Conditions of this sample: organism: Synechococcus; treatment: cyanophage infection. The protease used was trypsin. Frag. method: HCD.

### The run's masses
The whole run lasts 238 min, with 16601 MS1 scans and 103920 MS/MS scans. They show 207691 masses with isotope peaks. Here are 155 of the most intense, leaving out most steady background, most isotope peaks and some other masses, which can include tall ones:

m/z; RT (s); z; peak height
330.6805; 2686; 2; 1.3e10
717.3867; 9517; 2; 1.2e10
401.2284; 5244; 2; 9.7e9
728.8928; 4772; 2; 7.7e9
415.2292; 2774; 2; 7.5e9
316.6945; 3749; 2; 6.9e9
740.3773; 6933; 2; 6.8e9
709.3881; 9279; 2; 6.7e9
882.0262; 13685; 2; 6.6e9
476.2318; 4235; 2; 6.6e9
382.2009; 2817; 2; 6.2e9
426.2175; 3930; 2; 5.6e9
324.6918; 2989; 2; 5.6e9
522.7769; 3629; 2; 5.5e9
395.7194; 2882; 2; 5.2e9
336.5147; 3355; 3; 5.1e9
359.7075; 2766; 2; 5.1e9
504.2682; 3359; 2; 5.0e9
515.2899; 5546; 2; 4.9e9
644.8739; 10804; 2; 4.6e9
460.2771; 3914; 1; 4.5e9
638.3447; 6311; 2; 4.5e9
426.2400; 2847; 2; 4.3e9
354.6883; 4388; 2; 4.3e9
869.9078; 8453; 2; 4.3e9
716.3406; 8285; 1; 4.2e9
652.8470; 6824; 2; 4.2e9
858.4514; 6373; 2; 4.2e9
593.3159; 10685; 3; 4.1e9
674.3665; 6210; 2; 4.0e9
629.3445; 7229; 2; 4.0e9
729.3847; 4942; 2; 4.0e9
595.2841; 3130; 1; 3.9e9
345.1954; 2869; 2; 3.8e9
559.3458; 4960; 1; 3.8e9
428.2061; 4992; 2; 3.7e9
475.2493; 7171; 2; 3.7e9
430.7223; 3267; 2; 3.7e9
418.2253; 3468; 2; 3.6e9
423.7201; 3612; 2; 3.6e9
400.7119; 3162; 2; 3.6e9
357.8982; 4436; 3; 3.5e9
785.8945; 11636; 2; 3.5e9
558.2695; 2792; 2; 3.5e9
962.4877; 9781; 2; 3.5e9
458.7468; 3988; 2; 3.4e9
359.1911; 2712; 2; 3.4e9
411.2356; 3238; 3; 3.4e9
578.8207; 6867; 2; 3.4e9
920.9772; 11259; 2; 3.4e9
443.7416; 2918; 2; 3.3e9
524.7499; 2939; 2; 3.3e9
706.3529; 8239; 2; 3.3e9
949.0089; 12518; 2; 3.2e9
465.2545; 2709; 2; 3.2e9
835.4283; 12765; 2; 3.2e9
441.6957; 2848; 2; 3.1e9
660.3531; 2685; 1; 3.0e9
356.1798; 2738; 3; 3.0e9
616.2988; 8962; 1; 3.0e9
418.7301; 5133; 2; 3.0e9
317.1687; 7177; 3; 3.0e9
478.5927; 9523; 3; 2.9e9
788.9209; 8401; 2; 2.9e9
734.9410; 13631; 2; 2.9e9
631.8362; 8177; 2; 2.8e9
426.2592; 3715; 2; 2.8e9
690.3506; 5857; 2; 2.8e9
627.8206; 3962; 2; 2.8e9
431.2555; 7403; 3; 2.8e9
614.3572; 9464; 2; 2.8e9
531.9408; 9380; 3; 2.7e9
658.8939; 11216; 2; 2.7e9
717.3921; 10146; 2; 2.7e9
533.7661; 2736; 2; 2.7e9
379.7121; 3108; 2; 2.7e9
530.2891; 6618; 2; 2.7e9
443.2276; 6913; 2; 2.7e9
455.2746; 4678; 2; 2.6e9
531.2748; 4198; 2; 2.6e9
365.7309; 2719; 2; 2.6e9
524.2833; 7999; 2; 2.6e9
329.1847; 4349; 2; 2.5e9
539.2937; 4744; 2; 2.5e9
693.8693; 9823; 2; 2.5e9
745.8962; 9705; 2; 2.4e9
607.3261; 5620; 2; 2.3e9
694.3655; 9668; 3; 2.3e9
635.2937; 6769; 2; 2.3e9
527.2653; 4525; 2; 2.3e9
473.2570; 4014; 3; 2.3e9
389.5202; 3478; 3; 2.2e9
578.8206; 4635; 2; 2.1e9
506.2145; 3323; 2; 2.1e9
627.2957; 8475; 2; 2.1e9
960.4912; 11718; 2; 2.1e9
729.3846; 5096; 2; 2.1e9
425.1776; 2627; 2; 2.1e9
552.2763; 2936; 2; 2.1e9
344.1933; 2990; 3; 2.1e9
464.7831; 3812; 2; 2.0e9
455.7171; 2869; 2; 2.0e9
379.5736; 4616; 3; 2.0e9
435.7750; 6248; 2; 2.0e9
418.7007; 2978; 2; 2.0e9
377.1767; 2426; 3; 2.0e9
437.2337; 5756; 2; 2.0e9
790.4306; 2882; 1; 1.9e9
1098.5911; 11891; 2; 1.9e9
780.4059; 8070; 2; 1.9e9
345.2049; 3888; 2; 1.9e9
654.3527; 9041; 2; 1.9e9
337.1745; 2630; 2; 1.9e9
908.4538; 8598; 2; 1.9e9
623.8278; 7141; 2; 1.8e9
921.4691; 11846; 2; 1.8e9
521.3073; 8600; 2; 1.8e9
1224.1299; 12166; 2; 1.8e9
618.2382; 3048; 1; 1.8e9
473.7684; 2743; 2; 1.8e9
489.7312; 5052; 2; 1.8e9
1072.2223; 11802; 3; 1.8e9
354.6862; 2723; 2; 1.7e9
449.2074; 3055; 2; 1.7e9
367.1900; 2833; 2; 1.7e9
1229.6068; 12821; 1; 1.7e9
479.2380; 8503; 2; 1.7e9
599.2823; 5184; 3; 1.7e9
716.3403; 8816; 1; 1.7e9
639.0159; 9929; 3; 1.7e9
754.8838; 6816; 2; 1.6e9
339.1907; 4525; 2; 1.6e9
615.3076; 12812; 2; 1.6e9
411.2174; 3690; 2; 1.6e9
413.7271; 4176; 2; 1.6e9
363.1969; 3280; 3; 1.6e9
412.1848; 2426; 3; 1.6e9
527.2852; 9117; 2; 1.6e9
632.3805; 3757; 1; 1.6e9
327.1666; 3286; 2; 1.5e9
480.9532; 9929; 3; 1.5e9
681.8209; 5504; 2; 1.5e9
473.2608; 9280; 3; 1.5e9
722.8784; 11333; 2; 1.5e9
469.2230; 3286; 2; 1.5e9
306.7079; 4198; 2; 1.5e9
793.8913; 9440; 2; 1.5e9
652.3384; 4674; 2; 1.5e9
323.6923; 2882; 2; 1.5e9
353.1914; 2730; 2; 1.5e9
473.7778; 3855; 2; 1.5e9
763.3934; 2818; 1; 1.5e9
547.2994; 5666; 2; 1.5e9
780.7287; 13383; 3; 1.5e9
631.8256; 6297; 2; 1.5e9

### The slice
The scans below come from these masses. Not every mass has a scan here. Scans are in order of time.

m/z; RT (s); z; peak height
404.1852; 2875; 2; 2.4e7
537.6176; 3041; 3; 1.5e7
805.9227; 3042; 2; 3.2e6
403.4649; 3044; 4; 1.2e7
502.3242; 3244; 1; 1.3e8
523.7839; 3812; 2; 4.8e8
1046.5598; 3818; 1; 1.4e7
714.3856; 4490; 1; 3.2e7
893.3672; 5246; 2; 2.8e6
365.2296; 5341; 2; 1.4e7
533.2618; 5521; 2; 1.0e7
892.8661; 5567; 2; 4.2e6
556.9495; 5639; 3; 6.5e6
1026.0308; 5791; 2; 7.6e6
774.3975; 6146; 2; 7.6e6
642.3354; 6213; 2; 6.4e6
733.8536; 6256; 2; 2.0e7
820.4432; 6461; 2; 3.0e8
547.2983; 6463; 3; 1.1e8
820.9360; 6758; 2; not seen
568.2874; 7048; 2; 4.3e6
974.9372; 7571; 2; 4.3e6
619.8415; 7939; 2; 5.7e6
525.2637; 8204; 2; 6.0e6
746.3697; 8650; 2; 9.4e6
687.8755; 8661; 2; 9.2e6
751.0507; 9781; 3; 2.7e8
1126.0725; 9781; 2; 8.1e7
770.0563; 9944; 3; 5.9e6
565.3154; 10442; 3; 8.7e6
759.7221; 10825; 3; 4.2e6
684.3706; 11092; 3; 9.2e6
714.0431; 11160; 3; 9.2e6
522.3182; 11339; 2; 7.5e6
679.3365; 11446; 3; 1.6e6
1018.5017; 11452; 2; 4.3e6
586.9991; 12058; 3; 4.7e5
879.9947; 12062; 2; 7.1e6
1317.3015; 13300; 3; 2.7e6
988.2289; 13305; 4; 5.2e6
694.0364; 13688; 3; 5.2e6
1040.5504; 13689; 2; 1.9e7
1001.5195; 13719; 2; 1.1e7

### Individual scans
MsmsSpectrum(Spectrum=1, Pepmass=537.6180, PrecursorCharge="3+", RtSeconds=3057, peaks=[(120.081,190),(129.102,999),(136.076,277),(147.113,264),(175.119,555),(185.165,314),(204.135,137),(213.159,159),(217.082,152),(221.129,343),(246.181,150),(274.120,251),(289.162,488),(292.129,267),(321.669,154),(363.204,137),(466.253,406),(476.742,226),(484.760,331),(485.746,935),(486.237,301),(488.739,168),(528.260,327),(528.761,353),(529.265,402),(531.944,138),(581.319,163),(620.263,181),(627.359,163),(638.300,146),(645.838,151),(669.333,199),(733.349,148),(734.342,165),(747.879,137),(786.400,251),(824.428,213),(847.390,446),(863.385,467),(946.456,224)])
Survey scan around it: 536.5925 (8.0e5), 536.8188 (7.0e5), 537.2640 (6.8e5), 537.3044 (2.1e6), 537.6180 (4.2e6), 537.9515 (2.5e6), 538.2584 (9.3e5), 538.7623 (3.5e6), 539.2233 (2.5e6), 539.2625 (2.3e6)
Candidates, best first:
#1 VDRDRPSSAPANAVR | 0.90
Identified fragments: 175.119 -> y1+, 466.253 -> y13+++, 476.742 -> y10-NH3++, 669.333 -> b13++, 627.359 -> y6+, 321.669 -> b5++, 531.944 -> precursor-NH3+++, 747.879 -> y14-NH3++
Probable co-eluting peptide: KVNIDTDNR (2+, m/z 537.78): 289.162 -> y2+, 620.263 -> y5+, 733.349 -> y6+, 786.400 -> b7+, 847.390 -> y7+, 946.456 -> y8+

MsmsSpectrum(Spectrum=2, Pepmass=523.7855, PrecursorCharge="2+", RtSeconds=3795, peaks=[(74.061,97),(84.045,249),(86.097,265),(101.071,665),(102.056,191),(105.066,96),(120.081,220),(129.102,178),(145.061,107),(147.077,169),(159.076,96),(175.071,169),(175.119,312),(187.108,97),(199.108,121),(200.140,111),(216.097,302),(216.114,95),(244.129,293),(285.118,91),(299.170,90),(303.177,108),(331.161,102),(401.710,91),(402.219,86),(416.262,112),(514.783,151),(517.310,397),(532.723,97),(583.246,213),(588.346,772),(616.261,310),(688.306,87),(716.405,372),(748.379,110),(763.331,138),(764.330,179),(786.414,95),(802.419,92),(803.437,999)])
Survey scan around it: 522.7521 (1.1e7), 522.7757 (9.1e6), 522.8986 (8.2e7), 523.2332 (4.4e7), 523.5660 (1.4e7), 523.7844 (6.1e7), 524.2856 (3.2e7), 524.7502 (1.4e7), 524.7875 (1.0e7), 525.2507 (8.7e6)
Candidates, best first:
#1 SGVSQATLQR | 0.99
Identified fragments: 803.437 -> y7+, 588.346 -> y5+, 101.071 -> immonium Q, 517.310 -> y4+, 716.405 -> y6+, 175.119 -> y1+, 216.097 -> int SQ, 244.129 -> b3+, 86.097 -> immonium L/I, 84.045 -> immonium Q-NH3, 514.783 -> precursor-H2O++, 416.262 -> y3+, 303.177 -> y2+, 145.061 -> b2+, 331.161 -> b4+, 187.108 -> int VS, 74.061 -> immonium T, 786.414 -> y7-NH3+, 402.219 -> y7++

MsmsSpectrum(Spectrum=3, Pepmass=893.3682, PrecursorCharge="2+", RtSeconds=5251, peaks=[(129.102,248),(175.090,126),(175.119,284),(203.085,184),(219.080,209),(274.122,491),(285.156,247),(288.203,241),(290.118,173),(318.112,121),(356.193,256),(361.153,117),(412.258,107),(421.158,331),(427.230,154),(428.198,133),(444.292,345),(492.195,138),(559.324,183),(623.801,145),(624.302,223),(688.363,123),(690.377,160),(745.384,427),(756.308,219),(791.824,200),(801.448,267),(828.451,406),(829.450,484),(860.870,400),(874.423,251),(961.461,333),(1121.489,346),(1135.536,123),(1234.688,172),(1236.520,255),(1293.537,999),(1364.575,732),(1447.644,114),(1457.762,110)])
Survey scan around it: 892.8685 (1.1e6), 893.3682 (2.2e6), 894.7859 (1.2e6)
Candidates, best first:
#1 MAAM[Oxidation]AGDC[Carbamidomethyl]SEGEDGVIR picked at isotope +1 | 0.98
Identified fragments: 1293.537 -> y12+, 1364.575 -> y13+, 274.122 -> b3+, 745.384 -> y7+, 860.870 -> precursor-CH4SO++, 1121.489 -> y10+, 444.292 -> y4+, 961.461 -> y9+, 421.158 -> b4+, 175.119 -> y1+, 1236.520 -> y11+, 874.423 -> y8+, 288.203 -> y2+, 756.308 -> y14++, 219.080 -> int AM[Oxidation], 791.824 -> y15++, 203.085 -> b2+, 559.324 -> y5+, 290.118 -> int AAM[Oxidation], 492.195 -> b5+, 428.198 -> b5-CH4SO+, 175.090 -> a2+, 688.363 -> y6+, 361.153 -> int AAM[Oxidation]A

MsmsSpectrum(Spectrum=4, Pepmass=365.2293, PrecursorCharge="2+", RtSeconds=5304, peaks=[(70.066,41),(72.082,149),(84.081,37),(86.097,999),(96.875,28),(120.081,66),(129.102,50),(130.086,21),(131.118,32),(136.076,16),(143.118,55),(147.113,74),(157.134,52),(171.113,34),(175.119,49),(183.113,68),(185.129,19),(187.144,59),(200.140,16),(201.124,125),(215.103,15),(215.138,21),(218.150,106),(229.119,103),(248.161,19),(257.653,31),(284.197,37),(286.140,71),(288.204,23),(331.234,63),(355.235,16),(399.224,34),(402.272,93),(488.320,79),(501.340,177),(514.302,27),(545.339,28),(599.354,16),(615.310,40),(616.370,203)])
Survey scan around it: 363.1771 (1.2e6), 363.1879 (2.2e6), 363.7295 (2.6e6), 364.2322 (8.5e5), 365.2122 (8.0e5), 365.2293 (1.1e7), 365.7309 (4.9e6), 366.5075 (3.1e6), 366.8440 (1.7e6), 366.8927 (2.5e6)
Candidates, best first:
#1 LDVALAK | 0.99
Identified fragments: 86.097 -> immonium L/I, 616.370 -> y6+, 501.340 -> y5+, 72.082 -> immonium V, 201.124 -> a2+, 218.150 -> y2+, 229.119 -> b2+, 402.272 -> y4+, 147.113 -> y1+, 286.140 -> int DVA, 331.234 -> y3+, 143.118 -> int VA-CO, 157.134 -> int AL-CO, 129.102 -> y1-H2O+, 284.197 -> int VAL, 84.081 -> immonium K-NH3, 399.224 -> b4+, 171.113 -> int VA, 130.086 -> y1-NH3+, 185.129 -> int AL, 355.235 -> int VALA, 200.140 -> y2-H2O+, 215.103 -> int DV

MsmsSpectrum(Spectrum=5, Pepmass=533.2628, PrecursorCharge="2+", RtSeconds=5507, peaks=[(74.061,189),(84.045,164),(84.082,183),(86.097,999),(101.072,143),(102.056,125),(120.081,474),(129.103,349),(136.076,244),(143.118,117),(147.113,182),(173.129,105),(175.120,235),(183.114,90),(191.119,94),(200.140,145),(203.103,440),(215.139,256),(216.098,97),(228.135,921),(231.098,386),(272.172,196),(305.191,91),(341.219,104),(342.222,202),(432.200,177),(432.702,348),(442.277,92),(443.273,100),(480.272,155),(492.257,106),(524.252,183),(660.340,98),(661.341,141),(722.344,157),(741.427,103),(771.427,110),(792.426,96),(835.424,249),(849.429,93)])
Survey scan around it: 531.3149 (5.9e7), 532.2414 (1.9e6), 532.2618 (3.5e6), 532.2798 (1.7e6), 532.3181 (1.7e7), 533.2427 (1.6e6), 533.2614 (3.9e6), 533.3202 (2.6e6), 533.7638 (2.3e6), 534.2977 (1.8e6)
Candidates, best first:
#1 TELADM[Oxidation]LEK | 0.90
Identified fragments: 86.097 -> immonium L/I, 203.103 -> a2+, 231.098 -> b2+, 129.103 -> y1-H2O+, 835.424 -> y7+, 74.061 -> a1+, 524.252 -> precursor-H2O++, 84.082 -> immonium K-NH3, 147.113 -> y1+, 84.045 -> immonium E-H2O, 722.344 -> y6+, 102.056 -> immonium E, 771.427 -> y7-CH4SO+

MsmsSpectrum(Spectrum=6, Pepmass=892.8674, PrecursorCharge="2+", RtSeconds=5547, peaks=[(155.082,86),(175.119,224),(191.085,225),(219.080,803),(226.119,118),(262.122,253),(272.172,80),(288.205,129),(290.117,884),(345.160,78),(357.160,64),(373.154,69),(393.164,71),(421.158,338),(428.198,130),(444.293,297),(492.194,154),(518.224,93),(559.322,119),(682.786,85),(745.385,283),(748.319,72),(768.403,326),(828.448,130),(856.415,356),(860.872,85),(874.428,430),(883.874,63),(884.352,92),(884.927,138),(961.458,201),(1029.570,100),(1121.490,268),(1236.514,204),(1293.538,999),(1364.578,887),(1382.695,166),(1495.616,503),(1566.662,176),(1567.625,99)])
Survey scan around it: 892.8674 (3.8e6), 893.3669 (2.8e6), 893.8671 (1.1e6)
Candidates, best first:
#1 M[Oxidation]AAMAGDC[Carbamidomethyl]SEGEDGVIR | 0.99
Identified fragments: 1293.538 -> y12+, 1364.578 -> y13+, 290.117 -> b3+, 219.080 -> b2+, 1495.616 -> y14+, 874.428 -> y8+, 856.415 -> y8-H2O+, 421.158 -> b4+, 444.293 -> y4+, 745.385 -> y7+, 1121.490 -> y10+, 262.122 -> a3+, 191.085 -> a2+, 175.119 -> y1+, 1236.514 -> y11+, 961.458 -> y9+, 1566.662 -> y15+, 492.194 -> b5+, 428.198 -> b5-CH4SO+, 288.205 -> y2+, 559.322 -> y5+, 226.119 -> b3-CH4SO+, 884.352 -> precursor-NH3++, 155.082 -> b2-CH4SO+, 860.872 -> precursor-CH4SO++, 682.786 -> y13++, 345.160 -> int AAMA, 748.319 -> y14++, 393.164 -> a4+, 357.160 -> b4-CH4SO+

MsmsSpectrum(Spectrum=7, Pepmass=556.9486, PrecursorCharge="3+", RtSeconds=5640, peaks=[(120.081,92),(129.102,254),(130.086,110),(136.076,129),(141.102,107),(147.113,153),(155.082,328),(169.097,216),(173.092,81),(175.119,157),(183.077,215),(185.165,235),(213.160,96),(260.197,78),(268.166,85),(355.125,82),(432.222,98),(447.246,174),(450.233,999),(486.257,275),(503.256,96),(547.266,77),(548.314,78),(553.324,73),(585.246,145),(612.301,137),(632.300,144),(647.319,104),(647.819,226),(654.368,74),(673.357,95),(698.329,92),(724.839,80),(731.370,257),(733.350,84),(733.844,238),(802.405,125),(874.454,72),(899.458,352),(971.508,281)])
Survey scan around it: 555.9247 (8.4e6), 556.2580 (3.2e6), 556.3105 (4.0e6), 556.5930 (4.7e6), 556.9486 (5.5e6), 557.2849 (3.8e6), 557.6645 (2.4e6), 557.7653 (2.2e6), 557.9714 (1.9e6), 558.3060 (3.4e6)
Candidates, best first:
#1 HQSTMIPGYTHLQR | 0.90
Identified fragments: 971.508 -> y8+, 486.257 -> y8++, 175.119 -> y1+, 585.246 -> b5+, 136.076 -> immonium Y, 698.329 -> b6+, 654.368 -> y5+, 553.324 -> y4+, 874.454 -> y7+

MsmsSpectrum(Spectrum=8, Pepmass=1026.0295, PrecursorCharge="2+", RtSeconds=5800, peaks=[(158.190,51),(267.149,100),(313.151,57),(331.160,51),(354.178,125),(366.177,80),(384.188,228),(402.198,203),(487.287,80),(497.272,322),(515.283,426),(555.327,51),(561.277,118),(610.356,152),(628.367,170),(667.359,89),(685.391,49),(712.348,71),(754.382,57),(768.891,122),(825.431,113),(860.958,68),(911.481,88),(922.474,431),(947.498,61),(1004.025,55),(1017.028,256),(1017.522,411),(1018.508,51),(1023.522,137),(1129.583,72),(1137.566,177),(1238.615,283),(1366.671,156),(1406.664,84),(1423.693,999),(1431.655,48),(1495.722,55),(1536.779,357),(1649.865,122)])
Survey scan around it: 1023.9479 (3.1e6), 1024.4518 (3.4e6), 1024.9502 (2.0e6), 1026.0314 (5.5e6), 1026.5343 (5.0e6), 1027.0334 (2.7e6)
Candidates, best first: unassigned

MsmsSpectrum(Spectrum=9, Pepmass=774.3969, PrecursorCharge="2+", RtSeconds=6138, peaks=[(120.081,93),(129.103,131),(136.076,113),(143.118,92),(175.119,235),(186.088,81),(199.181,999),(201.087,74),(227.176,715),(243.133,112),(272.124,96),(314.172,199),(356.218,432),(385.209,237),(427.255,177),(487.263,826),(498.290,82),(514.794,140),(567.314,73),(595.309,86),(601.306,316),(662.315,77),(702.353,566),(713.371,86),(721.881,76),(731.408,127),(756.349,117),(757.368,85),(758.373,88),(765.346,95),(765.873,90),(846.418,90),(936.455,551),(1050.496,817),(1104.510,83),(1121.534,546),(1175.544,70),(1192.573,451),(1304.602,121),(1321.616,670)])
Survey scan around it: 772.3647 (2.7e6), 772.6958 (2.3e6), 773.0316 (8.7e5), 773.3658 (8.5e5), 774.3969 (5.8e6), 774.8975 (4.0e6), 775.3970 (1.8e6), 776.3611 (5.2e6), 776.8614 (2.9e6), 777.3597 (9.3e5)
Candidates, best first:
#1 IIEAANYATNPTNR | 0.99
Identified fragments: 199.181 -> a2+, 487.263 -> y4+, 1050.496 -> y9+, 227.176 -> b2+, 1321.616 -> y12+, 702.353 -> y6+, 936.455 -> y8+, 1121.534 -> y10+, 1192.573 -> y11+, 356.218 -> b3+, 601.306 -> y5+, 385.209 -> int IEAA, 175.119 -> y1+, 314.172 -> int IEA, 427.255 -> b4+, 136.076 -> immonium Y, 243.133 -> int IE, 272.124 -> int EAA, 758.373 -> b7-NH3+, 595.309 -> b6-NH3+, 1104.510 -> y10-NH3+, 498.290 -> b5+, 186.088 -> int AN, 201.087 -> int EA, 1175.544 -> y11-NH3+

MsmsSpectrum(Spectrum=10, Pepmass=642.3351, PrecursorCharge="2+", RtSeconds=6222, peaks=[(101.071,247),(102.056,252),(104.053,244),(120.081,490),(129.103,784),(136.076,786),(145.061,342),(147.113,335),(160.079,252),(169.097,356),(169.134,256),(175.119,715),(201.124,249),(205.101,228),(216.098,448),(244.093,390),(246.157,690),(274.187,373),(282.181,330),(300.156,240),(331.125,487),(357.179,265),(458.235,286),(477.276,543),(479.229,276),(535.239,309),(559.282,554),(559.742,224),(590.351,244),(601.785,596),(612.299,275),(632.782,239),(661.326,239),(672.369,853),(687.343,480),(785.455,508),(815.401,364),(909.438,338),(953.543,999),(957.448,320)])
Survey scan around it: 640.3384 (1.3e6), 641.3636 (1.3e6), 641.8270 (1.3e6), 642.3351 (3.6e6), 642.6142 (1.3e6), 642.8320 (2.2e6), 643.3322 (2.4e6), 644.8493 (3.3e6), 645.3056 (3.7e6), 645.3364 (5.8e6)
Candidates, best first:
#1 SGADPALITPDAR | 0.99
Identified fragments: 953.543 -> y9+, 672.369 -> y6+, 175.119 -> y1+, 246.157 -> y2+, 559.282 -> y5+, 477.276 -> y9++, 785.455 -> y7+, 331.125 -> b4+, 216.098 -> b3+, 244.093 -> int GAD, 169.097 -> int PA, 145.061 -> b2+, 282.181 -> int PAL, 458.235 -> y4+, 612.299 -> b7+

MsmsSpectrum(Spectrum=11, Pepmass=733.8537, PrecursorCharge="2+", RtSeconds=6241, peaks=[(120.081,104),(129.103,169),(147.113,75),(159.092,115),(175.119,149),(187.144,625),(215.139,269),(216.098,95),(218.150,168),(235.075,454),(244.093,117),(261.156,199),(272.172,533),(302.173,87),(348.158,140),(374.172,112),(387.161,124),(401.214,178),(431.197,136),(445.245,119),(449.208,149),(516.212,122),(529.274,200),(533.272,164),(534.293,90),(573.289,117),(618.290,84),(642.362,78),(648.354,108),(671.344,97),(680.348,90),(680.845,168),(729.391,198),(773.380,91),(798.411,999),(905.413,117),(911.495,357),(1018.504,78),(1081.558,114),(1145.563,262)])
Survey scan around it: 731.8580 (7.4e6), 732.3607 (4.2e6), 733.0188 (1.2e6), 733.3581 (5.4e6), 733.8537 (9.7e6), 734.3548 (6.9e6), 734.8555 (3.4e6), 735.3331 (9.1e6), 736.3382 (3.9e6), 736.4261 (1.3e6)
Candidates, best first: unidentified

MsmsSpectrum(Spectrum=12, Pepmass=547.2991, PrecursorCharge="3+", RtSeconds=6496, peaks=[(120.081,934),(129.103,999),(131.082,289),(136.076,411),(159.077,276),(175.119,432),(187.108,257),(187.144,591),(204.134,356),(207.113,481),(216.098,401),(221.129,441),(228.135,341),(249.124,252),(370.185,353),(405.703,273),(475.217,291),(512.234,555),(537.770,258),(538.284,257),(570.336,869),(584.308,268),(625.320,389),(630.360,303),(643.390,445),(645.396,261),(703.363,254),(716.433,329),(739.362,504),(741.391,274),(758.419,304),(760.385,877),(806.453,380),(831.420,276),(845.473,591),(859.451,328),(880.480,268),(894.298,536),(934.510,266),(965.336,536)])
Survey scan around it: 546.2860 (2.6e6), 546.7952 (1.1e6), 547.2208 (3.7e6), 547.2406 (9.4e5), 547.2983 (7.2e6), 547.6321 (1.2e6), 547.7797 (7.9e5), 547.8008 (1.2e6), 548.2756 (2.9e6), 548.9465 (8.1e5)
Candidates, best first:
#1 VQEQVANIQQQVAGK | 0.90
Identified fragments: 129.103 -> y1-H2O+, 204.134 -> y2+, 228.135 -> b2+, 758.419 -> y7+, 630.360 -> y6+, 741.391 -> y7-NH3+, 584.308 -> b5+, 187.108 -> y2-NH3+

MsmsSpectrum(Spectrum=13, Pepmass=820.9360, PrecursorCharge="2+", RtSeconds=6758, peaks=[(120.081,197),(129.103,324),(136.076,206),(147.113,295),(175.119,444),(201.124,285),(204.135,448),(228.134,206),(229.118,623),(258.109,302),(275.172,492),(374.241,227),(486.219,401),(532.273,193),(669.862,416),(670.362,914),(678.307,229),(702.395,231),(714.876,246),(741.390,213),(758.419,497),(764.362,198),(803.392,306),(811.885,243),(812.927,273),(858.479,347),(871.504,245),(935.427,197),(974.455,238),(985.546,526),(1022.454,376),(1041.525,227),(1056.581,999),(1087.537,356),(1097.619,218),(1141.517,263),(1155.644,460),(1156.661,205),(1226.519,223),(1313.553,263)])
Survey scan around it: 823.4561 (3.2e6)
Compared with scan 12, the neutral mass is about 0.98 Da heavier. The peaks in common include that scan's y2+ and y7+. Moved by the same mass: scan 12's b2+ to 229.118.
Candidates, best first:
#1 VQ[Deamidated]EQVANIQQQVAGK | 0.95
Identified fragments: 1056.581 -> y10+, 229.118 -> b2+, 985.546 -> y9+, 758.419 -> y7+, 275.172 -> y3+, 1155.644 -> y11+, 204.135 -> y2+, 486.219 -> b4+, 129.103 -> y1-H2O+, 258.109 -> int EQ, 147.113 -> y1+, 201.124 -> a2+, 871.504 -> y8+, 374.241 -> y4+, 741.390 -> y7-NH3+, 228.134 -> int QV

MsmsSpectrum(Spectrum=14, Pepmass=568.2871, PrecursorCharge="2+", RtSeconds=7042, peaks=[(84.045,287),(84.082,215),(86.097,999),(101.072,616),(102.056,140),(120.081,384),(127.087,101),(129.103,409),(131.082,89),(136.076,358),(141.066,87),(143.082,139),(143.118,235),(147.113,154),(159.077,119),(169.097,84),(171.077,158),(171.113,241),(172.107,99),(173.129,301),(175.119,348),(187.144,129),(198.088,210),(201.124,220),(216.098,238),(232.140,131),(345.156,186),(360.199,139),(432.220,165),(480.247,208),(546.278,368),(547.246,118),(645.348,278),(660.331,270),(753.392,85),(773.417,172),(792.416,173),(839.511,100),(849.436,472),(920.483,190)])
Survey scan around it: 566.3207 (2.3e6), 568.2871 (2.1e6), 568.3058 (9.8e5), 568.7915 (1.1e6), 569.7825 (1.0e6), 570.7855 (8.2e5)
Candidates, best first:
#1 ASQGFVWQGR | 0.99
Identified fragments: 101.072 -> immonium Q, 849.436 -> y7+, 120.081 -> immonium F, 546.278 -> y4+, 175.119 -> y1+, 84.045 -> immonium Q-NH3, 645.348 -> y5+, 792.416 -> y6+, 360.199 -> y3+, 232.140 -> y2+, 159.077 -> b2+, 131.082 -> a2+, 141.066 -> b2-H2O+

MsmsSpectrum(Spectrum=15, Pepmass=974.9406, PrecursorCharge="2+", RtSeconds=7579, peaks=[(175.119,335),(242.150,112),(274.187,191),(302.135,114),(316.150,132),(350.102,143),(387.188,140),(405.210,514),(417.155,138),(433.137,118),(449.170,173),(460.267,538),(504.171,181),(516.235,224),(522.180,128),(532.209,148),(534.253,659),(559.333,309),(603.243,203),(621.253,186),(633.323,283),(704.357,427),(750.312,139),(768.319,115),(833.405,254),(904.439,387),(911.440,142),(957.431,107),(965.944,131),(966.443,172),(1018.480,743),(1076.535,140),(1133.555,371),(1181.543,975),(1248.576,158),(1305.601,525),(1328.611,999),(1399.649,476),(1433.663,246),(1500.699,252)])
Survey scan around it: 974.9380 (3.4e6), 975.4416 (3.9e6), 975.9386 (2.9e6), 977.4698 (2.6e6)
Candidates, best first:
#1 VSDM[Oxidation]TAFYNAEAVEGGSGK | 0.90
Identified fragments: 1328.611 -> y13+, 1181.543 -> y12+, 1018.480 -> y11+, 534.253 -> y6+, 405.210 -> y5+, 1399.649 -> y14+, 704.357 -> y8+, 904.439 -> y10+, 633.323 -> y7+, 833.405 -> y9+, 1500.699 -> y15+, 516.235 -> y6-H2O+, 603.243 -> b6-H2O+, 621.253 -> b6+, 449.170 -> b4+, 532.209 -> b5-H2O+, 350.102 -> int SDM[Oxidation], 750.312 -> b7-H2O+, 768.319 -> b7+, 302.135 -> b3+

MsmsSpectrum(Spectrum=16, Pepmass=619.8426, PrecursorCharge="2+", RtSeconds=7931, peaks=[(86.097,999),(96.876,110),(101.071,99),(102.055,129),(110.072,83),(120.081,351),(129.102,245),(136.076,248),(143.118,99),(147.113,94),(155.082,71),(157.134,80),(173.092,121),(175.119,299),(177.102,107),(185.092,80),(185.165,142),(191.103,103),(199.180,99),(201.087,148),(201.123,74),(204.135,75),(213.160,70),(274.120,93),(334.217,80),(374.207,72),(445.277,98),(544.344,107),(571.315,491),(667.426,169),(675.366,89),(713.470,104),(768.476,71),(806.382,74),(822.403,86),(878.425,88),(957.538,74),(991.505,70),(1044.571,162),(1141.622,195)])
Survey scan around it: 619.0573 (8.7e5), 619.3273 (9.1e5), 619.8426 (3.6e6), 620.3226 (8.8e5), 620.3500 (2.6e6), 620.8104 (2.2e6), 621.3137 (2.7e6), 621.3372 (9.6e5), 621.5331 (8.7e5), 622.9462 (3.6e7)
Candidates, best first:
#1 PPSEDAQLLLR | 0.99
Identified fragments: 86.097 -> immonium L/I, 571.315 -> y10++, 175.119 -> y1+, 1141.622 -> y10+, 1044.571 -> y9+, 102.055 -> immonium E, 177.102 -> b2-H2O+, 713.470 -> y6+, 101.071 -> immonium Q, 185.092 -> int PS, 957.538 -> y8+

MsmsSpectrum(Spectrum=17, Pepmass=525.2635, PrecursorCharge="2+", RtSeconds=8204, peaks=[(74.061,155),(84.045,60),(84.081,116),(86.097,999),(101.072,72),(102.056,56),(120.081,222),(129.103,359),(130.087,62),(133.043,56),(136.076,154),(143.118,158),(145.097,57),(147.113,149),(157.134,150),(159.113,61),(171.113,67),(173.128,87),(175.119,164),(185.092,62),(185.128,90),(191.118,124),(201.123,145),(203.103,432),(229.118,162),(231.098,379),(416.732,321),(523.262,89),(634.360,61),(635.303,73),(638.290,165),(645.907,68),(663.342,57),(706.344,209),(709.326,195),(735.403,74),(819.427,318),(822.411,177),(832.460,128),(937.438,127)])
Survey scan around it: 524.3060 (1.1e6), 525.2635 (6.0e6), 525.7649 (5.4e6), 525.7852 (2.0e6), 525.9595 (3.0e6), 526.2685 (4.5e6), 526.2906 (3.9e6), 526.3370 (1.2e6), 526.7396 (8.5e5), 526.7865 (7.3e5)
Relative to scan 5, the neutral mass is about 16.00 Da lighter. The peaks in common include that scan's b2+ and y1+. Shifted by that mass: that scan's y6+ to 706.344, y7+ to 819.427.
Candidates, best first:
#1 TELADMLEK | 0.99
Identified fragments: 86.097 -> immonium L/I, 203.103 -> a2+, 231.098 -> b2+, 129.103 -> y1-H2O+, 819.427 -> y7+, 706.344 -> y6+, 74.061 -> a1+, 157.134 -> int LA-CO, 147.113 -> y1+, 84.081 -> immonium K-NH3, 185.128 -> int LA, 635.303 -> y5+, 130.087 -> y1-NH3+, 84.045 -> immonium E-H2O, 102.056 -> immonium E
Probable co-eluting peptide: IDLADFNSR (2+, m/z 525.76): 175.119 -> y1+, 229.118 -> b2+, 523.262 -> y4+, 638.290 -> y5+, 709.326 -> y6+, 822.411 -> y7+, 937.438 -> y8+

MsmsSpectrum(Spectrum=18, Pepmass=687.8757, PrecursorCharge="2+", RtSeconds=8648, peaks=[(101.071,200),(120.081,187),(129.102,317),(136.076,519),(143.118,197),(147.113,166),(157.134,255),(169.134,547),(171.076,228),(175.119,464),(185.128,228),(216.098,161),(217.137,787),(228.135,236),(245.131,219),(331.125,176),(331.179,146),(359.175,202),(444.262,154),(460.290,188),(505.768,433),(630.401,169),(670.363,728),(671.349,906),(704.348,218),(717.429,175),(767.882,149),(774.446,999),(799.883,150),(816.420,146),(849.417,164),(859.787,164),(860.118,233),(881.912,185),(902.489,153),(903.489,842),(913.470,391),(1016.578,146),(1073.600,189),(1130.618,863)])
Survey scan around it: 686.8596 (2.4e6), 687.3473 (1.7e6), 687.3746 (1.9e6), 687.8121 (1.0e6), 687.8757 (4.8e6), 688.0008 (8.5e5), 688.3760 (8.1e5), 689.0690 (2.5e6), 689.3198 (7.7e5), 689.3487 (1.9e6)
Candidates, best first:
#1 LMGGLEGSAVTAIR | 0.99
Identified fragments: 774.446 -> y8+, 1130.618 -> y12+, 903.489 -> y9+, 217.137 -> a2+, 175.119 -> y1+, 157.134 -> int AI-CO, 228.135 -> int GGL, 185.128 -> int AI, 245.131 -> b2+, 359.175 -> b4+, 1073.600 -> y11+, 460.290 -> y4+, 717.429 -> y7+, 630.401 -> y6+, 216.098 -> int GSA, 1016.578 -> y10+, 331.179 -> a4+

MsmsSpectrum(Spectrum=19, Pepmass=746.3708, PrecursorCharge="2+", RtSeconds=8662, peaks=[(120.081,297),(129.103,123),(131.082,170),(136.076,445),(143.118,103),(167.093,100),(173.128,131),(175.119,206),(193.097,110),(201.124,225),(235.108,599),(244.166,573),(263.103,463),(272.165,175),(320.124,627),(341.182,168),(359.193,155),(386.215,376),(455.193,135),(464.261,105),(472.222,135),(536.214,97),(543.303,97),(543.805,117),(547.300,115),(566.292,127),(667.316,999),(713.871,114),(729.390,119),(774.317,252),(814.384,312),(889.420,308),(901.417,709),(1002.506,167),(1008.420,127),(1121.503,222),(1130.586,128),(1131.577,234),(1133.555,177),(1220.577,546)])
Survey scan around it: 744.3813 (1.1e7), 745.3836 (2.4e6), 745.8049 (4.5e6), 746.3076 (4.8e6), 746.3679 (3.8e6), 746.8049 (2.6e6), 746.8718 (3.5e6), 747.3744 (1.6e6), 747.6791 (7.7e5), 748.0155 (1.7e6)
Candidates, best first:
#1 [Carbamidomethyl]-TLSMIC[Carbamidomethyl]SIQEPR | 0.45
Identified fragments: 244.166 -> a2+, 1220.577 -> b10+, 889.420 -> y7+, 175.119 -> y1+, 1133.555 -> y9+, 272.165 -> b2+, 131.082 -> a1+, 341.182 -> b3-H2O+, 1002.506 -> y8+, 359.193 -> b3+, 472.222 -> b4-H2O+, 729.390 -> y6+

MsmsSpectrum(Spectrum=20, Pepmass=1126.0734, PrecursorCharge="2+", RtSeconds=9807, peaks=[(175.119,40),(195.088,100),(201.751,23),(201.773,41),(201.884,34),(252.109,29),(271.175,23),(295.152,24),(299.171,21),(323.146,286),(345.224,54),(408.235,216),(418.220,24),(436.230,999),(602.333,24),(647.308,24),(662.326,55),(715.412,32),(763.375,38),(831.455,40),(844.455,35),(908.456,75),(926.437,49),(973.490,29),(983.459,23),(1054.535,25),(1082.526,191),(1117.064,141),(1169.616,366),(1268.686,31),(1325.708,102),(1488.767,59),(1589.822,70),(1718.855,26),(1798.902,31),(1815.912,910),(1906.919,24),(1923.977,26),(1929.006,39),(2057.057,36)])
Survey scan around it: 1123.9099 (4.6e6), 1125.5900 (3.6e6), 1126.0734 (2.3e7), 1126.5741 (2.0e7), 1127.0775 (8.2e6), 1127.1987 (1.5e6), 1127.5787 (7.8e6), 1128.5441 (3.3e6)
Candidates, best first:
#1 HGGAIPETYGVPVEEIQEGIR | 0.99
Identified fragments: 436.230 -> b5+, 1815.912 -> y16+, 1169.616 -> y10+, 323.146 -> b4+, 408.235 -> a5+, 1082.526 -> b11+, 1117.064 -> precursor-H2O++, 1325.708 -> y12+, 195.088 -> b2+, 908.456 -> y16++, 1589.822 -> y14+, 1488.767 -> y13+, 662.326 -> b7+, 345.224 -> y3+, 926.437 -> b9+, 175.119 -> y1+, 1929.006 -> y17+, 763.375 -> b8+, 2057.057 -> y19+, 844.455 -> y7+, 715.412 -> y6+, 1798.902 -> y16-NH3+, 1268.686 -> y11+, 252.109 -> b3+, 973.490 -> y8+, 1718.855 -> y15+, 1054.535 -> a11+, 418.220 -> b5-H2O+, 1906.919 -> b18+, 295.152 -> a4+, 647.308 -> int PETYGV, 983.459 -> b10+, 271.175 -> y2-NH3+, 299.171 -> int GGAI

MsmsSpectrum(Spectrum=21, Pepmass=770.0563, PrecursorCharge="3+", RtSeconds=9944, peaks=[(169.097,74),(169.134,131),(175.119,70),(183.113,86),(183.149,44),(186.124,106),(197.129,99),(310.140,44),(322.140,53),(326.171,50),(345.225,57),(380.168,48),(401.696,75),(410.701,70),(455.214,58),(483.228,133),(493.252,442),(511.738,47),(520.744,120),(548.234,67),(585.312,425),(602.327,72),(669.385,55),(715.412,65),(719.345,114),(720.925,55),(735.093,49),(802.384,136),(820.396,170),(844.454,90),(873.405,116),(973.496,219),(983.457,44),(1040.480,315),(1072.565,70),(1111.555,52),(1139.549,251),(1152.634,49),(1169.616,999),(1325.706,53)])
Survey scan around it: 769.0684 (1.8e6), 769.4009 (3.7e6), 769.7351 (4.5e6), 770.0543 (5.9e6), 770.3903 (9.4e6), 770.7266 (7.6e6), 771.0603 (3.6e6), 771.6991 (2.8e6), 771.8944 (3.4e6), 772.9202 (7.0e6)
Candidates, best first:
#1 [Carbamidomethyl]-HGGAIPETYGVPVEEIQEGIR | 0.40
#2 H[Carbamidomethyl]GGAIPETYGVPVEEIQEGIR | 0.30
Same sequence; the site is what is uncertain.
Identified fragments under the best match: 1169.616 -> y10+, 493.252 -> b5+, 585.312 -> y10++, 1040.480 -> b10+, 1139.549 -> b11+, 973.496 -> y8+, 820.396 -> b8+, 802.384 -> b8-H2O+, 483.228 -> b9-H2O++, 169.134 -> int VP-CO, 520.744 -> b10++, 719.345 -> b7+, 197.129 -> int VP, 844.454 -> y7+, 401.696 -> b8-H2O++, 602.327 -> y5+, 410.701 -> b8++, 1072.565 -> y9+, 175.119 -> y1+, 548.234 -> int PETYG, 715.412 -> y6+, 455.214 -> int PVEE, 345.225 -> y3+, 1325.706 -> y12+, 322.140 -> int TYG, 1111.555 -> a11+, 326.171 -> int PVE, 380.168 -> b4+, 511.738 -> b10-H2O++, 983.457 -> b9+

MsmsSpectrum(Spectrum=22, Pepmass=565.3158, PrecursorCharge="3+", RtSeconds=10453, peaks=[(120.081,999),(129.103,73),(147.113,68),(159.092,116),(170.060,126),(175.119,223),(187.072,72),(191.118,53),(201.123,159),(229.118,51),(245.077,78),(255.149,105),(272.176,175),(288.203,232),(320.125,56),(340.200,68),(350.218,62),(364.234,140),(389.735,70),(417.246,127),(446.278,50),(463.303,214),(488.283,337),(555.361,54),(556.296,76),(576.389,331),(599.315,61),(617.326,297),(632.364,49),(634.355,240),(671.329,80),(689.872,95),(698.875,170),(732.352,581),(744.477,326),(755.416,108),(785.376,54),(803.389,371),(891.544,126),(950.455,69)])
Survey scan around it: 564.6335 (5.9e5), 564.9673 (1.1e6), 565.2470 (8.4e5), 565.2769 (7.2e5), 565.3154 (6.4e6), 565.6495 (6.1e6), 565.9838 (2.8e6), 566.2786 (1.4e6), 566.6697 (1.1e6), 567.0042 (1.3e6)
Candidates, best first:
#1 LLHVLPAFADEAELR | 0.99
Identified fragments: 120.081 -> immonium F, 732.352 -> y6+, 803.389 -> y7+, 488.283 -> y4+, 576.389 -> b5+, 744.477 -> b7+, 617.326 -> y5+, 288.203 -> y2+, 175.119 -> y1+, 463.303 -> b4+, 364.234 -> b3+, 417.246 -> y3+, 891.544 -> b8+, 245.077 -> int DE, 187.072 -> int AD, 950.455 -> y8+, 350.218 -> int LHV, 599.315 -> y5-H2O+, 785.376 -> y7-H2O+, 446.278 -> b8++

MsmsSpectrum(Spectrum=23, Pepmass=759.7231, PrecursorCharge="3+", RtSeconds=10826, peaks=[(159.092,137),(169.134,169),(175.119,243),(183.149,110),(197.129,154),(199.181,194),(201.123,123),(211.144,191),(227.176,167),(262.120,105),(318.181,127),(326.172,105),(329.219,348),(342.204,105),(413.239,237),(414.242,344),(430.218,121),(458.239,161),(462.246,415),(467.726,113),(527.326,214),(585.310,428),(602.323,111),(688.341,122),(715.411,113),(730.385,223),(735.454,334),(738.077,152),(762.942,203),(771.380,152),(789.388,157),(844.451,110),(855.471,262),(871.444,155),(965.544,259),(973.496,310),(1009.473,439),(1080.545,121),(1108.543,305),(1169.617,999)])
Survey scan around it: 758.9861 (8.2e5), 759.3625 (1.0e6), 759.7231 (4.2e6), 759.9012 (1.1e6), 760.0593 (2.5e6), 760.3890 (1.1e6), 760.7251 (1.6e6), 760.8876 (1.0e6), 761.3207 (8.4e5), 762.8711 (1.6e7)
Compared with scan 20, this peptide measures about 26.02 Da heavier. Recurring here: that scan's y1+, y6+, y7+, y8+ and y10+. Shifted by that mass: that scan's b5+ to 462.246, b7+ to 688.341, b8+ to 789.388, b10+ to 1009.473, b11+ to 1108.543.
Candidates, best first:
#1 [Delta:H(2)C(2)]-HGGAIPETYGVPVEEIQEGIR | 0.75
Identified fragments: 1169.617 -> y10+, 1009.473 -> b10+, 585.310 -> y10++, 462.246 -> b5+, 973.496 -> y8+, 1108.543 -> b11+, 175.119 -> y1+, 211.144 -> int IP, 169.134 -> int VP-CO, 789.388 -> b8+, 197.129 -> int VP, 771.380 -> b8-H2O+, 688.341 -> b7+, 1080.545 -> a11+, 715.411 -> y6+, 467.726 -> b9-H2O++, 602.323 -> y5+, 844.451 -> y7+, 183.149 -> int IP-CO, 326.172 -> int PVE

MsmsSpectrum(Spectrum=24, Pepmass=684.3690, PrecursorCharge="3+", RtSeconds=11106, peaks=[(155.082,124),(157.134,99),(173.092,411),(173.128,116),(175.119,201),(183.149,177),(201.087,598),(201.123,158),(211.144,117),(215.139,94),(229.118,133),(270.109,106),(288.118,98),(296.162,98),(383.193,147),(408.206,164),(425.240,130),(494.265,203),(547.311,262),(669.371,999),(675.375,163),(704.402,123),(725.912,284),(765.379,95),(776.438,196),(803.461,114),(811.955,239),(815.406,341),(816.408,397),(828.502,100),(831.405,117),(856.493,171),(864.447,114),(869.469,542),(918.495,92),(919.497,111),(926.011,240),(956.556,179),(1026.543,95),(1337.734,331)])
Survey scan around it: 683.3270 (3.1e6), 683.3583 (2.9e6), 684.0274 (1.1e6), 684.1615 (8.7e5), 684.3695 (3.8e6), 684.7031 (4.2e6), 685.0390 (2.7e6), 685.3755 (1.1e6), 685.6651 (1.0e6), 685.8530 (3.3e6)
Candidates, best first:
#1 AEIDATLPFHQQVLELAR | 0.99
Identified fragments: 669.371 -> y11++, 201.087 -> b2+, 869.469 -> y15++, 173.092 -> a2+, 1337.734 -> y11+, 725.912 -> y12++, 547.311 -> y9++, 926.011 -> y16++, 811.955 -> y14++, 175.119 -> y1+, 776.438 -> y13++, 956.556 -> y8+, 183.149 -> int LP-CO, 201.123 -> int ID-CO, 229.118 -> int ID, 211.144 -> int LP, 270.109 -> int DAT-H2O, 828.502 -> y7+, 288.118 -> int DAT, 296.162 -> b3-H2O+, 215.139 -> int TL

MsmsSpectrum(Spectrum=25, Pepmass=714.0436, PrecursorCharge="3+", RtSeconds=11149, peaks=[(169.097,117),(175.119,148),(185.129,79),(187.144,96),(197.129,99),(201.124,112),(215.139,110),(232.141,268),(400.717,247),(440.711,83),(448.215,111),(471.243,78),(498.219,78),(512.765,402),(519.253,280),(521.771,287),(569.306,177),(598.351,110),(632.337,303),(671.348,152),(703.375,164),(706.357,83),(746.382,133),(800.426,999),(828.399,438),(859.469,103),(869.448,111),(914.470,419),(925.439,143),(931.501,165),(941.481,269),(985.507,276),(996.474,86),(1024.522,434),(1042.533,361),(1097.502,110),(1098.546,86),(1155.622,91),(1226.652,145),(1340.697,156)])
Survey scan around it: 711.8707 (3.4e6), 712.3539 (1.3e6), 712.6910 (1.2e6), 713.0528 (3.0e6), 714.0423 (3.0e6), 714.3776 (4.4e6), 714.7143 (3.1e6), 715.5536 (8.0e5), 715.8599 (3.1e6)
Candidates, best first:
#1 RAWALDDITLANPALATDGR | 0.99
Identified fragments: 800.426 -> y8+, 828.399 -> b7+, 1024.522 -> b9-H2O+, 914.470 -> y9+, 512.765 -> b9-H2O++, 1042.533 -> b9+, 632.337 -> y6+, 521.771 -> b9++, 519.253 -> y5+, 985.507 -> y10+, 941.481 -> b8+, 232.141 -> y2+, 400.717 -> y8++, 569.306 -> b10-H2O++, 703.375 -> y7+, 1340.697 -> b12+, 175.119 -> y1+, 1226.652 -> b11+, 746.382 -> b14-NH3++, 169.097 -> int PA, 448.215 -> y4+, 215.139 -> int IT, 598.351 -> b5+, 197.129 -> int IT-H2O, 187.144 -> int IT-CO, 1155.622 -> b10+, 185.129 -> int AL, 471.243 -> b8++

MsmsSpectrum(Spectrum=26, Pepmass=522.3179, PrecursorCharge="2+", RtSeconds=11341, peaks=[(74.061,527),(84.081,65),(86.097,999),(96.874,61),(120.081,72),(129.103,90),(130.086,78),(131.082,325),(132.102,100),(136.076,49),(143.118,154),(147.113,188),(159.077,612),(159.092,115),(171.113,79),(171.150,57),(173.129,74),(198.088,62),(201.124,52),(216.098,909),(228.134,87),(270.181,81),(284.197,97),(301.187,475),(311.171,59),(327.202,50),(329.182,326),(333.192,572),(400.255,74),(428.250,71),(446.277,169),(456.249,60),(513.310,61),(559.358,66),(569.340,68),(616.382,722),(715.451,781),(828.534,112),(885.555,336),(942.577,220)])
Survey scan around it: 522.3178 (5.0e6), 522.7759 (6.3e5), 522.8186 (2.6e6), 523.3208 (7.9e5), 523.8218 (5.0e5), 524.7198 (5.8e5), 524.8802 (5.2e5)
Candidates, best first:
#1 TGGLVGLIWK | 0.99
Identified fragments: 86.097 -> immonium L/I, 216.098 -> b3+, 715.451 -> y6+, 616.382 -> y5+, 159.077 -> b2+, 333.192 -> y2+, 74.061 -> a1+, 301.187 -> a4+, 885.555 -> y8+, 329.182 -> b4+, 131.082 -> a2+, 942.577 -> y9+, 147.113 -> y1+, 446.277 -> y3+, 143.118 -> int GL-CO, 159.092 -> immonium W, 828.534 -> y7+, 284.197 -> int GLI, 129.103 -> y1-H2O+, 228.134 -> int GGL, 270.181 -> int GLV, 171.113 -> int GL, 130.086 -> y1-NH3+, 400.255 -> a5+, 428.250 -> b5+, 559.358 -> y4+, 84.081 -> immonium K-NH3, 198.088 -> b3-H2O+, 513.310 -> precursor-H2O++, 311.171 -> b4-H2O+, 327.202 -> int GGLV

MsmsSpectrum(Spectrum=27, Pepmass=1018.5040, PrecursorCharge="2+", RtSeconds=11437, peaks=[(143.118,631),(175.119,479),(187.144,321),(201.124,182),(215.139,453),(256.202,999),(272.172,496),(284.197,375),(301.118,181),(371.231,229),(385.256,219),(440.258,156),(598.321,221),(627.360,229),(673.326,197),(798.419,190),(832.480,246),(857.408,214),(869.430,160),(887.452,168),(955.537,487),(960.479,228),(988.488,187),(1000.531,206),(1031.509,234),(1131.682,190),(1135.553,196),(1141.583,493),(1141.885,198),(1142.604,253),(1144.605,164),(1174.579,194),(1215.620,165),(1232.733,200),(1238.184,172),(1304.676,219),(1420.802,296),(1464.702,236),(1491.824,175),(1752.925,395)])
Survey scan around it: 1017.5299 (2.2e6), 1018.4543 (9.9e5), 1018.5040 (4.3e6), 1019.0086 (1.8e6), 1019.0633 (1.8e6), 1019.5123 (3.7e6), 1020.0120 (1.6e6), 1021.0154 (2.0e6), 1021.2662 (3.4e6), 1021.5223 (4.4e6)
Candidates, best first:
#1 TLVEEC[Carbamidomethyl]YWSQLNQLPR | 0.99
Identified fragments: 272.172 -> y2+, 955.537 -> y8+, 175.119 -> y1+, 215.139 -> b2+, 187.144 -> a2+, 1464.702 -> y11+, 627.360 -> y5+, 1304.676 -> y10+, 385.256 -> y3+

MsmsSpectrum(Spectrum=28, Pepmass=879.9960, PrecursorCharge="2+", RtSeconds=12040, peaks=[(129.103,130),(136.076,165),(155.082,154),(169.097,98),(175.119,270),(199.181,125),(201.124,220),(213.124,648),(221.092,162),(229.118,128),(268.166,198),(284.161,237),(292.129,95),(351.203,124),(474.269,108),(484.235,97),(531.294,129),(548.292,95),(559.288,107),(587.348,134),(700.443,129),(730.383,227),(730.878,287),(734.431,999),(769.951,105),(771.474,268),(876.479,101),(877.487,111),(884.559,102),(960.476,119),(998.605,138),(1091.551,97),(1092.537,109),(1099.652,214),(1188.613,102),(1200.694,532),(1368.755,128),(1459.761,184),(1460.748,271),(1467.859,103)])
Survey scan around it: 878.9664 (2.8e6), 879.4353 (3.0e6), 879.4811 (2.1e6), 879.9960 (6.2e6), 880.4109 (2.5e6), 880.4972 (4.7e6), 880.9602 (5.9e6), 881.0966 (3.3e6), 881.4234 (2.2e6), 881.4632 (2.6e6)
Candidates, best first:
#1 YGAPGITTNLALLEAVR | 0.99
Identified fragments: 734.431 -> y14++, 1200.694 -> y11+, 175.119 -> y1+, 771.474 -> y7+, 1099.652 -> y10+, 268.166 -> int PGI, 136.076 -> immonium Y, 221.092 -> b2+, 155.082 -> int PG, 998.605 -> y9+, 587.348 -> y5+, 700.443 -> y6+, 531.294 -> a6+, 474.269 -> y4+, 559.288 -> b6+, 769.951 -> y15++, 1467.859 -> y14+, 884.559 -> y8+, 169.097 -> int AP, 292.129 -> b3+

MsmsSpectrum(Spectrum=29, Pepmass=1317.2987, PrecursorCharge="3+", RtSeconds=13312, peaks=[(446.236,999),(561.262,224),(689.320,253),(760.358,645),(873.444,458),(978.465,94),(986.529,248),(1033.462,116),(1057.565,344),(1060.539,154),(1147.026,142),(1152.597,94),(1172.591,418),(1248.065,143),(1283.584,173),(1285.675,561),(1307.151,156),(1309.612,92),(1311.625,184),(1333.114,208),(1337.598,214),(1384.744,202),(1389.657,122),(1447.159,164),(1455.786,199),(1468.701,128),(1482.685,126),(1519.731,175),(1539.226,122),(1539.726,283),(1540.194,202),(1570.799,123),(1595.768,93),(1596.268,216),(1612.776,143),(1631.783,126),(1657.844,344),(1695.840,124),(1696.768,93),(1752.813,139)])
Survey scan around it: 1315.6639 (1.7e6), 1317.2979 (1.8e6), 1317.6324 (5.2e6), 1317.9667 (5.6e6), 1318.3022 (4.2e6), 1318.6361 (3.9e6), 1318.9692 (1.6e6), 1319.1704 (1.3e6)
Candidates, best first:
#1 YVFTSESVTEGHPDKIC[Carbamidomethyl]DQVSDAVLDALLAQDPSSR | 0.90
Identified fragments: 446.236 -> y4+, 760.358 -> y7+, 1285.675 -> y12+, 873.444 -> y8+, 1172.591 -> y11+, 1057.565 -> y10+, 1657.844 -> y16+, 1539.726 -> b28++ M+1, 689.320 -> y6+, 986.529 -> y9+, 561.262 -> y5+, 1596.268 -> b29++ M+1, 1337.598 -> b12+, 1333.114 -> b24++, 1384.744 -> y13+, 1455.786 -> y14+, 1311.625 -> precursor-NH3+++, 1283.584 -> b23++, 1447.159 -> b26++, 1307.151 -> y24++, 1248.065 -> b22++, 1147.026 -> b20++, 1752.813 -> b32++, 1468.701 -> y27++, 1482.685 -> b27++, 1570.799 -> y15+, 1539.226 -> b28++, 1389.657 -> b25++, 1033.462 -> b18++, 1595.768 -> b29++, 1309.612 -> a12+

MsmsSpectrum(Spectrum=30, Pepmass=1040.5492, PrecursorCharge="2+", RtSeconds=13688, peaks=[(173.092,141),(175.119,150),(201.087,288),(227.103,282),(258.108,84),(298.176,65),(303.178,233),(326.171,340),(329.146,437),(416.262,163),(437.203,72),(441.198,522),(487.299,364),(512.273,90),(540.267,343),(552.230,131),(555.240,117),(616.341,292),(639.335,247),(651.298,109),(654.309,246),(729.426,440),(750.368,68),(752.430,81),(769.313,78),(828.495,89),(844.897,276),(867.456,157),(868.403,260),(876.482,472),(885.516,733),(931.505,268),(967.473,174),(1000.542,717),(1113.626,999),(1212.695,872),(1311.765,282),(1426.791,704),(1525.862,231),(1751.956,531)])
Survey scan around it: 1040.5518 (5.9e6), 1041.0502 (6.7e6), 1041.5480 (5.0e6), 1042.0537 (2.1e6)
Candidates, best first:
#1 AEQPEVDVVLDGVLEAIQR | 0.99
Identified fragments: 1113.626 -> y10+, 1212.695 -> y11+, 885.516 -> y8+, 1000.542 -> y9+, 1426.791 -> y13+, 1751.956 -> y16+, 441.198 -> int PEVD, 876.482 -> y16++, 729.426 -> y6+, 329.146 -> b3+, 487.299 -> y4+, 540.267 -> int PEVDV, 326.171 -> int PEV, 616.341 -> y5+, 201.087 -> b2+, 227.103 -> int PE, 1311.765 -> y12+, 931.505 -> y17-H2O++, 868.403 -> b8+, 639.335 -> int PEVDVV, 654.309 -> b6+, 303.178 -> y2+, 1525.862 -> y14+, 967.473 -> b9+, 416.262 -> y3+, 175.119 -> y1+, 173.092 -> a2+, 555.240 -> b5+, 828.495 -> y7+, 258.108 -> int EQ

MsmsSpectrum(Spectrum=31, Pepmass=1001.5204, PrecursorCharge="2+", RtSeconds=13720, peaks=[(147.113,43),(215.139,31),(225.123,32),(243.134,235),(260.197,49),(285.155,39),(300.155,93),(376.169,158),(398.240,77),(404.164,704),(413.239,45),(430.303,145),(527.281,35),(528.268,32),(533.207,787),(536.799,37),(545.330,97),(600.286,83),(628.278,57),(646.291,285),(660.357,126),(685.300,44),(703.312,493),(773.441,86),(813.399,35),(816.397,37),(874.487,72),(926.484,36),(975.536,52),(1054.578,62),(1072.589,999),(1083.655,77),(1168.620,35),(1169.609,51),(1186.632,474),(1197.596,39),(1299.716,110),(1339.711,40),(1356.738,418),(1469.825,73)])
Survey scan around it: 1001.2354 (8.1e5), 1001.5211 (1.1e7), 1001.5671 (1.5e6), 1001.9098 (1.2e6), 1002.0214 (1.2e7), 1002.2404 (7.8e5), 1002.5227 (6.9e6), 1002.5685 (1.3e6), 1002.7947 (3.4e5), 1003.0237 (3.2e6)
Candidates, best first:
#1 C[Pyro-carbamidomethyl]FIELGLNPTTLDDGLLK | 0.70
Identified fragments: 1072.589 -> y10+, 533.207 -> b4+, 404.164 -> b3+, 703.312 -> b6+, 1186.632 -> y11+, 1356.738 -> y13+, 646.291 -> b5+, 243.134 -> int IE, 376.169 -> a3+, 430.303 -> y4+, 660.357 -> y6+, 1299.716 -> y12+, 545.330 -> y5+, 300.155 -> int ELG, 773.441 -> y7+, 398.240 -> int LGLN, 1469.825 -> y14+, 874.487 -> y8+, 1054.578 -> y10-H2O+, 628.278 -> b5-H2O+, 975.536 -> y9+, 1169.609 -> y11-NH3+, 260.197 -> y2+, 413.239 -> int IELG, 685.300 -> b6-H2O+, 147.113 -> y1+, 1339.711 -> y13-NH3+, 285.155 -> int GLN, 536.799 -> y10++, 816.397 -> b7+, 1168.620 -> y11-H2O+, 528.268 -> int PTTLD, 225.123 -> int IE-H2O, 215.139 -> int TL

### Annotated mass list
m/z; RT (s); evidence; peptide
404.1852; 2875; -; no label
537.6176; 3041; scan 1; VDRDRPSSAPANAVR
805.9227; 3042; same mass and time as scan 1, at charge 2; VDRDRPSSAPANAVR
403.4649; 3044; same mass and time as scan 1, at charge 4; VDRDRPSSAPANAVR
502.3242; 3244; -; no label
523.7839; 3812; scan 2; SGVSQATLQR
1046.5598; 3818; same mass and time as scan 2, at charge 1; SGVSQATLQR
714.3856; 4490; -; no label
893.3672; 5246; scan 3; MAAM[Oxidation]AGDC[Carbamidomethyl]SEGEDGVIR picked at isotope +1
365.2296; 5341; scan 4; LDVALAK
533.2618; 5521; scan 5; TELADM[Oxidation]LEK
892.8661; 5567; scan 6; M[Oxidation]AAMAGDC[Carbamidomethyl]SEGEDGVIR
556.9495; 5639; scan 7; HQSTMIPGYTHLQR
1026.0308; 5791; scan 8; no label
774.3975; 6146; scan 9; IIEAANYATNPTNR
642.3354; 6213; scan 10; SGADPALITPDAR
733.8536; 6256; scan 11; no label
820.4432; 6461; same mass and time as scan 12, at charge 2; VQEQVANIQQQVAGK
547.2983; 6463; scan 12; VQEQVANIQQQVAGK
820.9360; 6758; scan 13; VQ[Deamidated]EQVANIQQQVAGK
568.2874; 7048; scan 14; ASQGFVWQGR
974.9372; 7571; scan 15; VSDM[Oxidation]TAFYNAEAVEGGSGK
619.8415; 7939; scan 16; PPSEDAQLLLR
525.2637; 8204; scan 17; TELADMLEK
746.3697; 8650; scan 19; [Carbamidomethyl]-TLSMIC[Carbamidomethyl]SIQEPR (only a guess)
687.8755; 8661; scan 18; LMGGLEGSAVTAIR
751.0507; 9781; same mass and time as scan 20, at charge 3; HGGAIPETYGVPVEEIQEGIR
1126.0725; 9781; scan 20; HGGAIPETYGVPVEEIQEGIR
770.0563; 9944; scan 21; [Carbamidomethyl]-HGGAIPETYGVPVEEIQEGIR (only a guess)
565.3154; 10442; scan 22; LLHVLPAFADEAELR
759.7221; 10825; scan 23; [Delta:H(2)C(2)]-HGGAIPETYGVPVEEIQEGIR (uncertain)
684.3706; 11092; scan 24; AEIDATLPFHQQVLELAR
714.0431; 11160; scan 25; RAWALDDITLANPALATDGR
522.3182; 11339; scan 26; TGGLVGLIWK
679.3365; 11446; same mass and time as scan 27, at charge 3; TLVEEC[Carbamidomethyl]YWSQLNQLPR
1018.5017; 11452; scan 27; TLVEEC[Carbamidomethyl]YWSQLNQLPR
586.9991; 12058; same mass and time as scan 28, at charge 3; YGAPGITTNLALLEAVR
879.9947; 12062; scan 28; YGAPGITTNLALLEAVR
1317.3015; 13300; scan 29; YVFTSESVTEGHPDKIC[Carbamidomethyl]DQVSDAVLDALLAQDPSSR
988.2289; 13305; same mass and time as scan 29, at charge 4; YVFTSESVTEGHPDKIC[Carbamidomethyl]DQVSDAVLDALLAQDPSSR
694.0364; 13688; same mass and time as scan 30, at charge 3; AEQPEVDVVLDGVLEAIQR
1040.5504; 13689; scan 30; AEQPEVDVVLDGVLEAIQR
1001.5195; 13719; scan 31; C[Pyro-carbamidomethyl]FIELGLNPTTLDDGLLK (uncertain)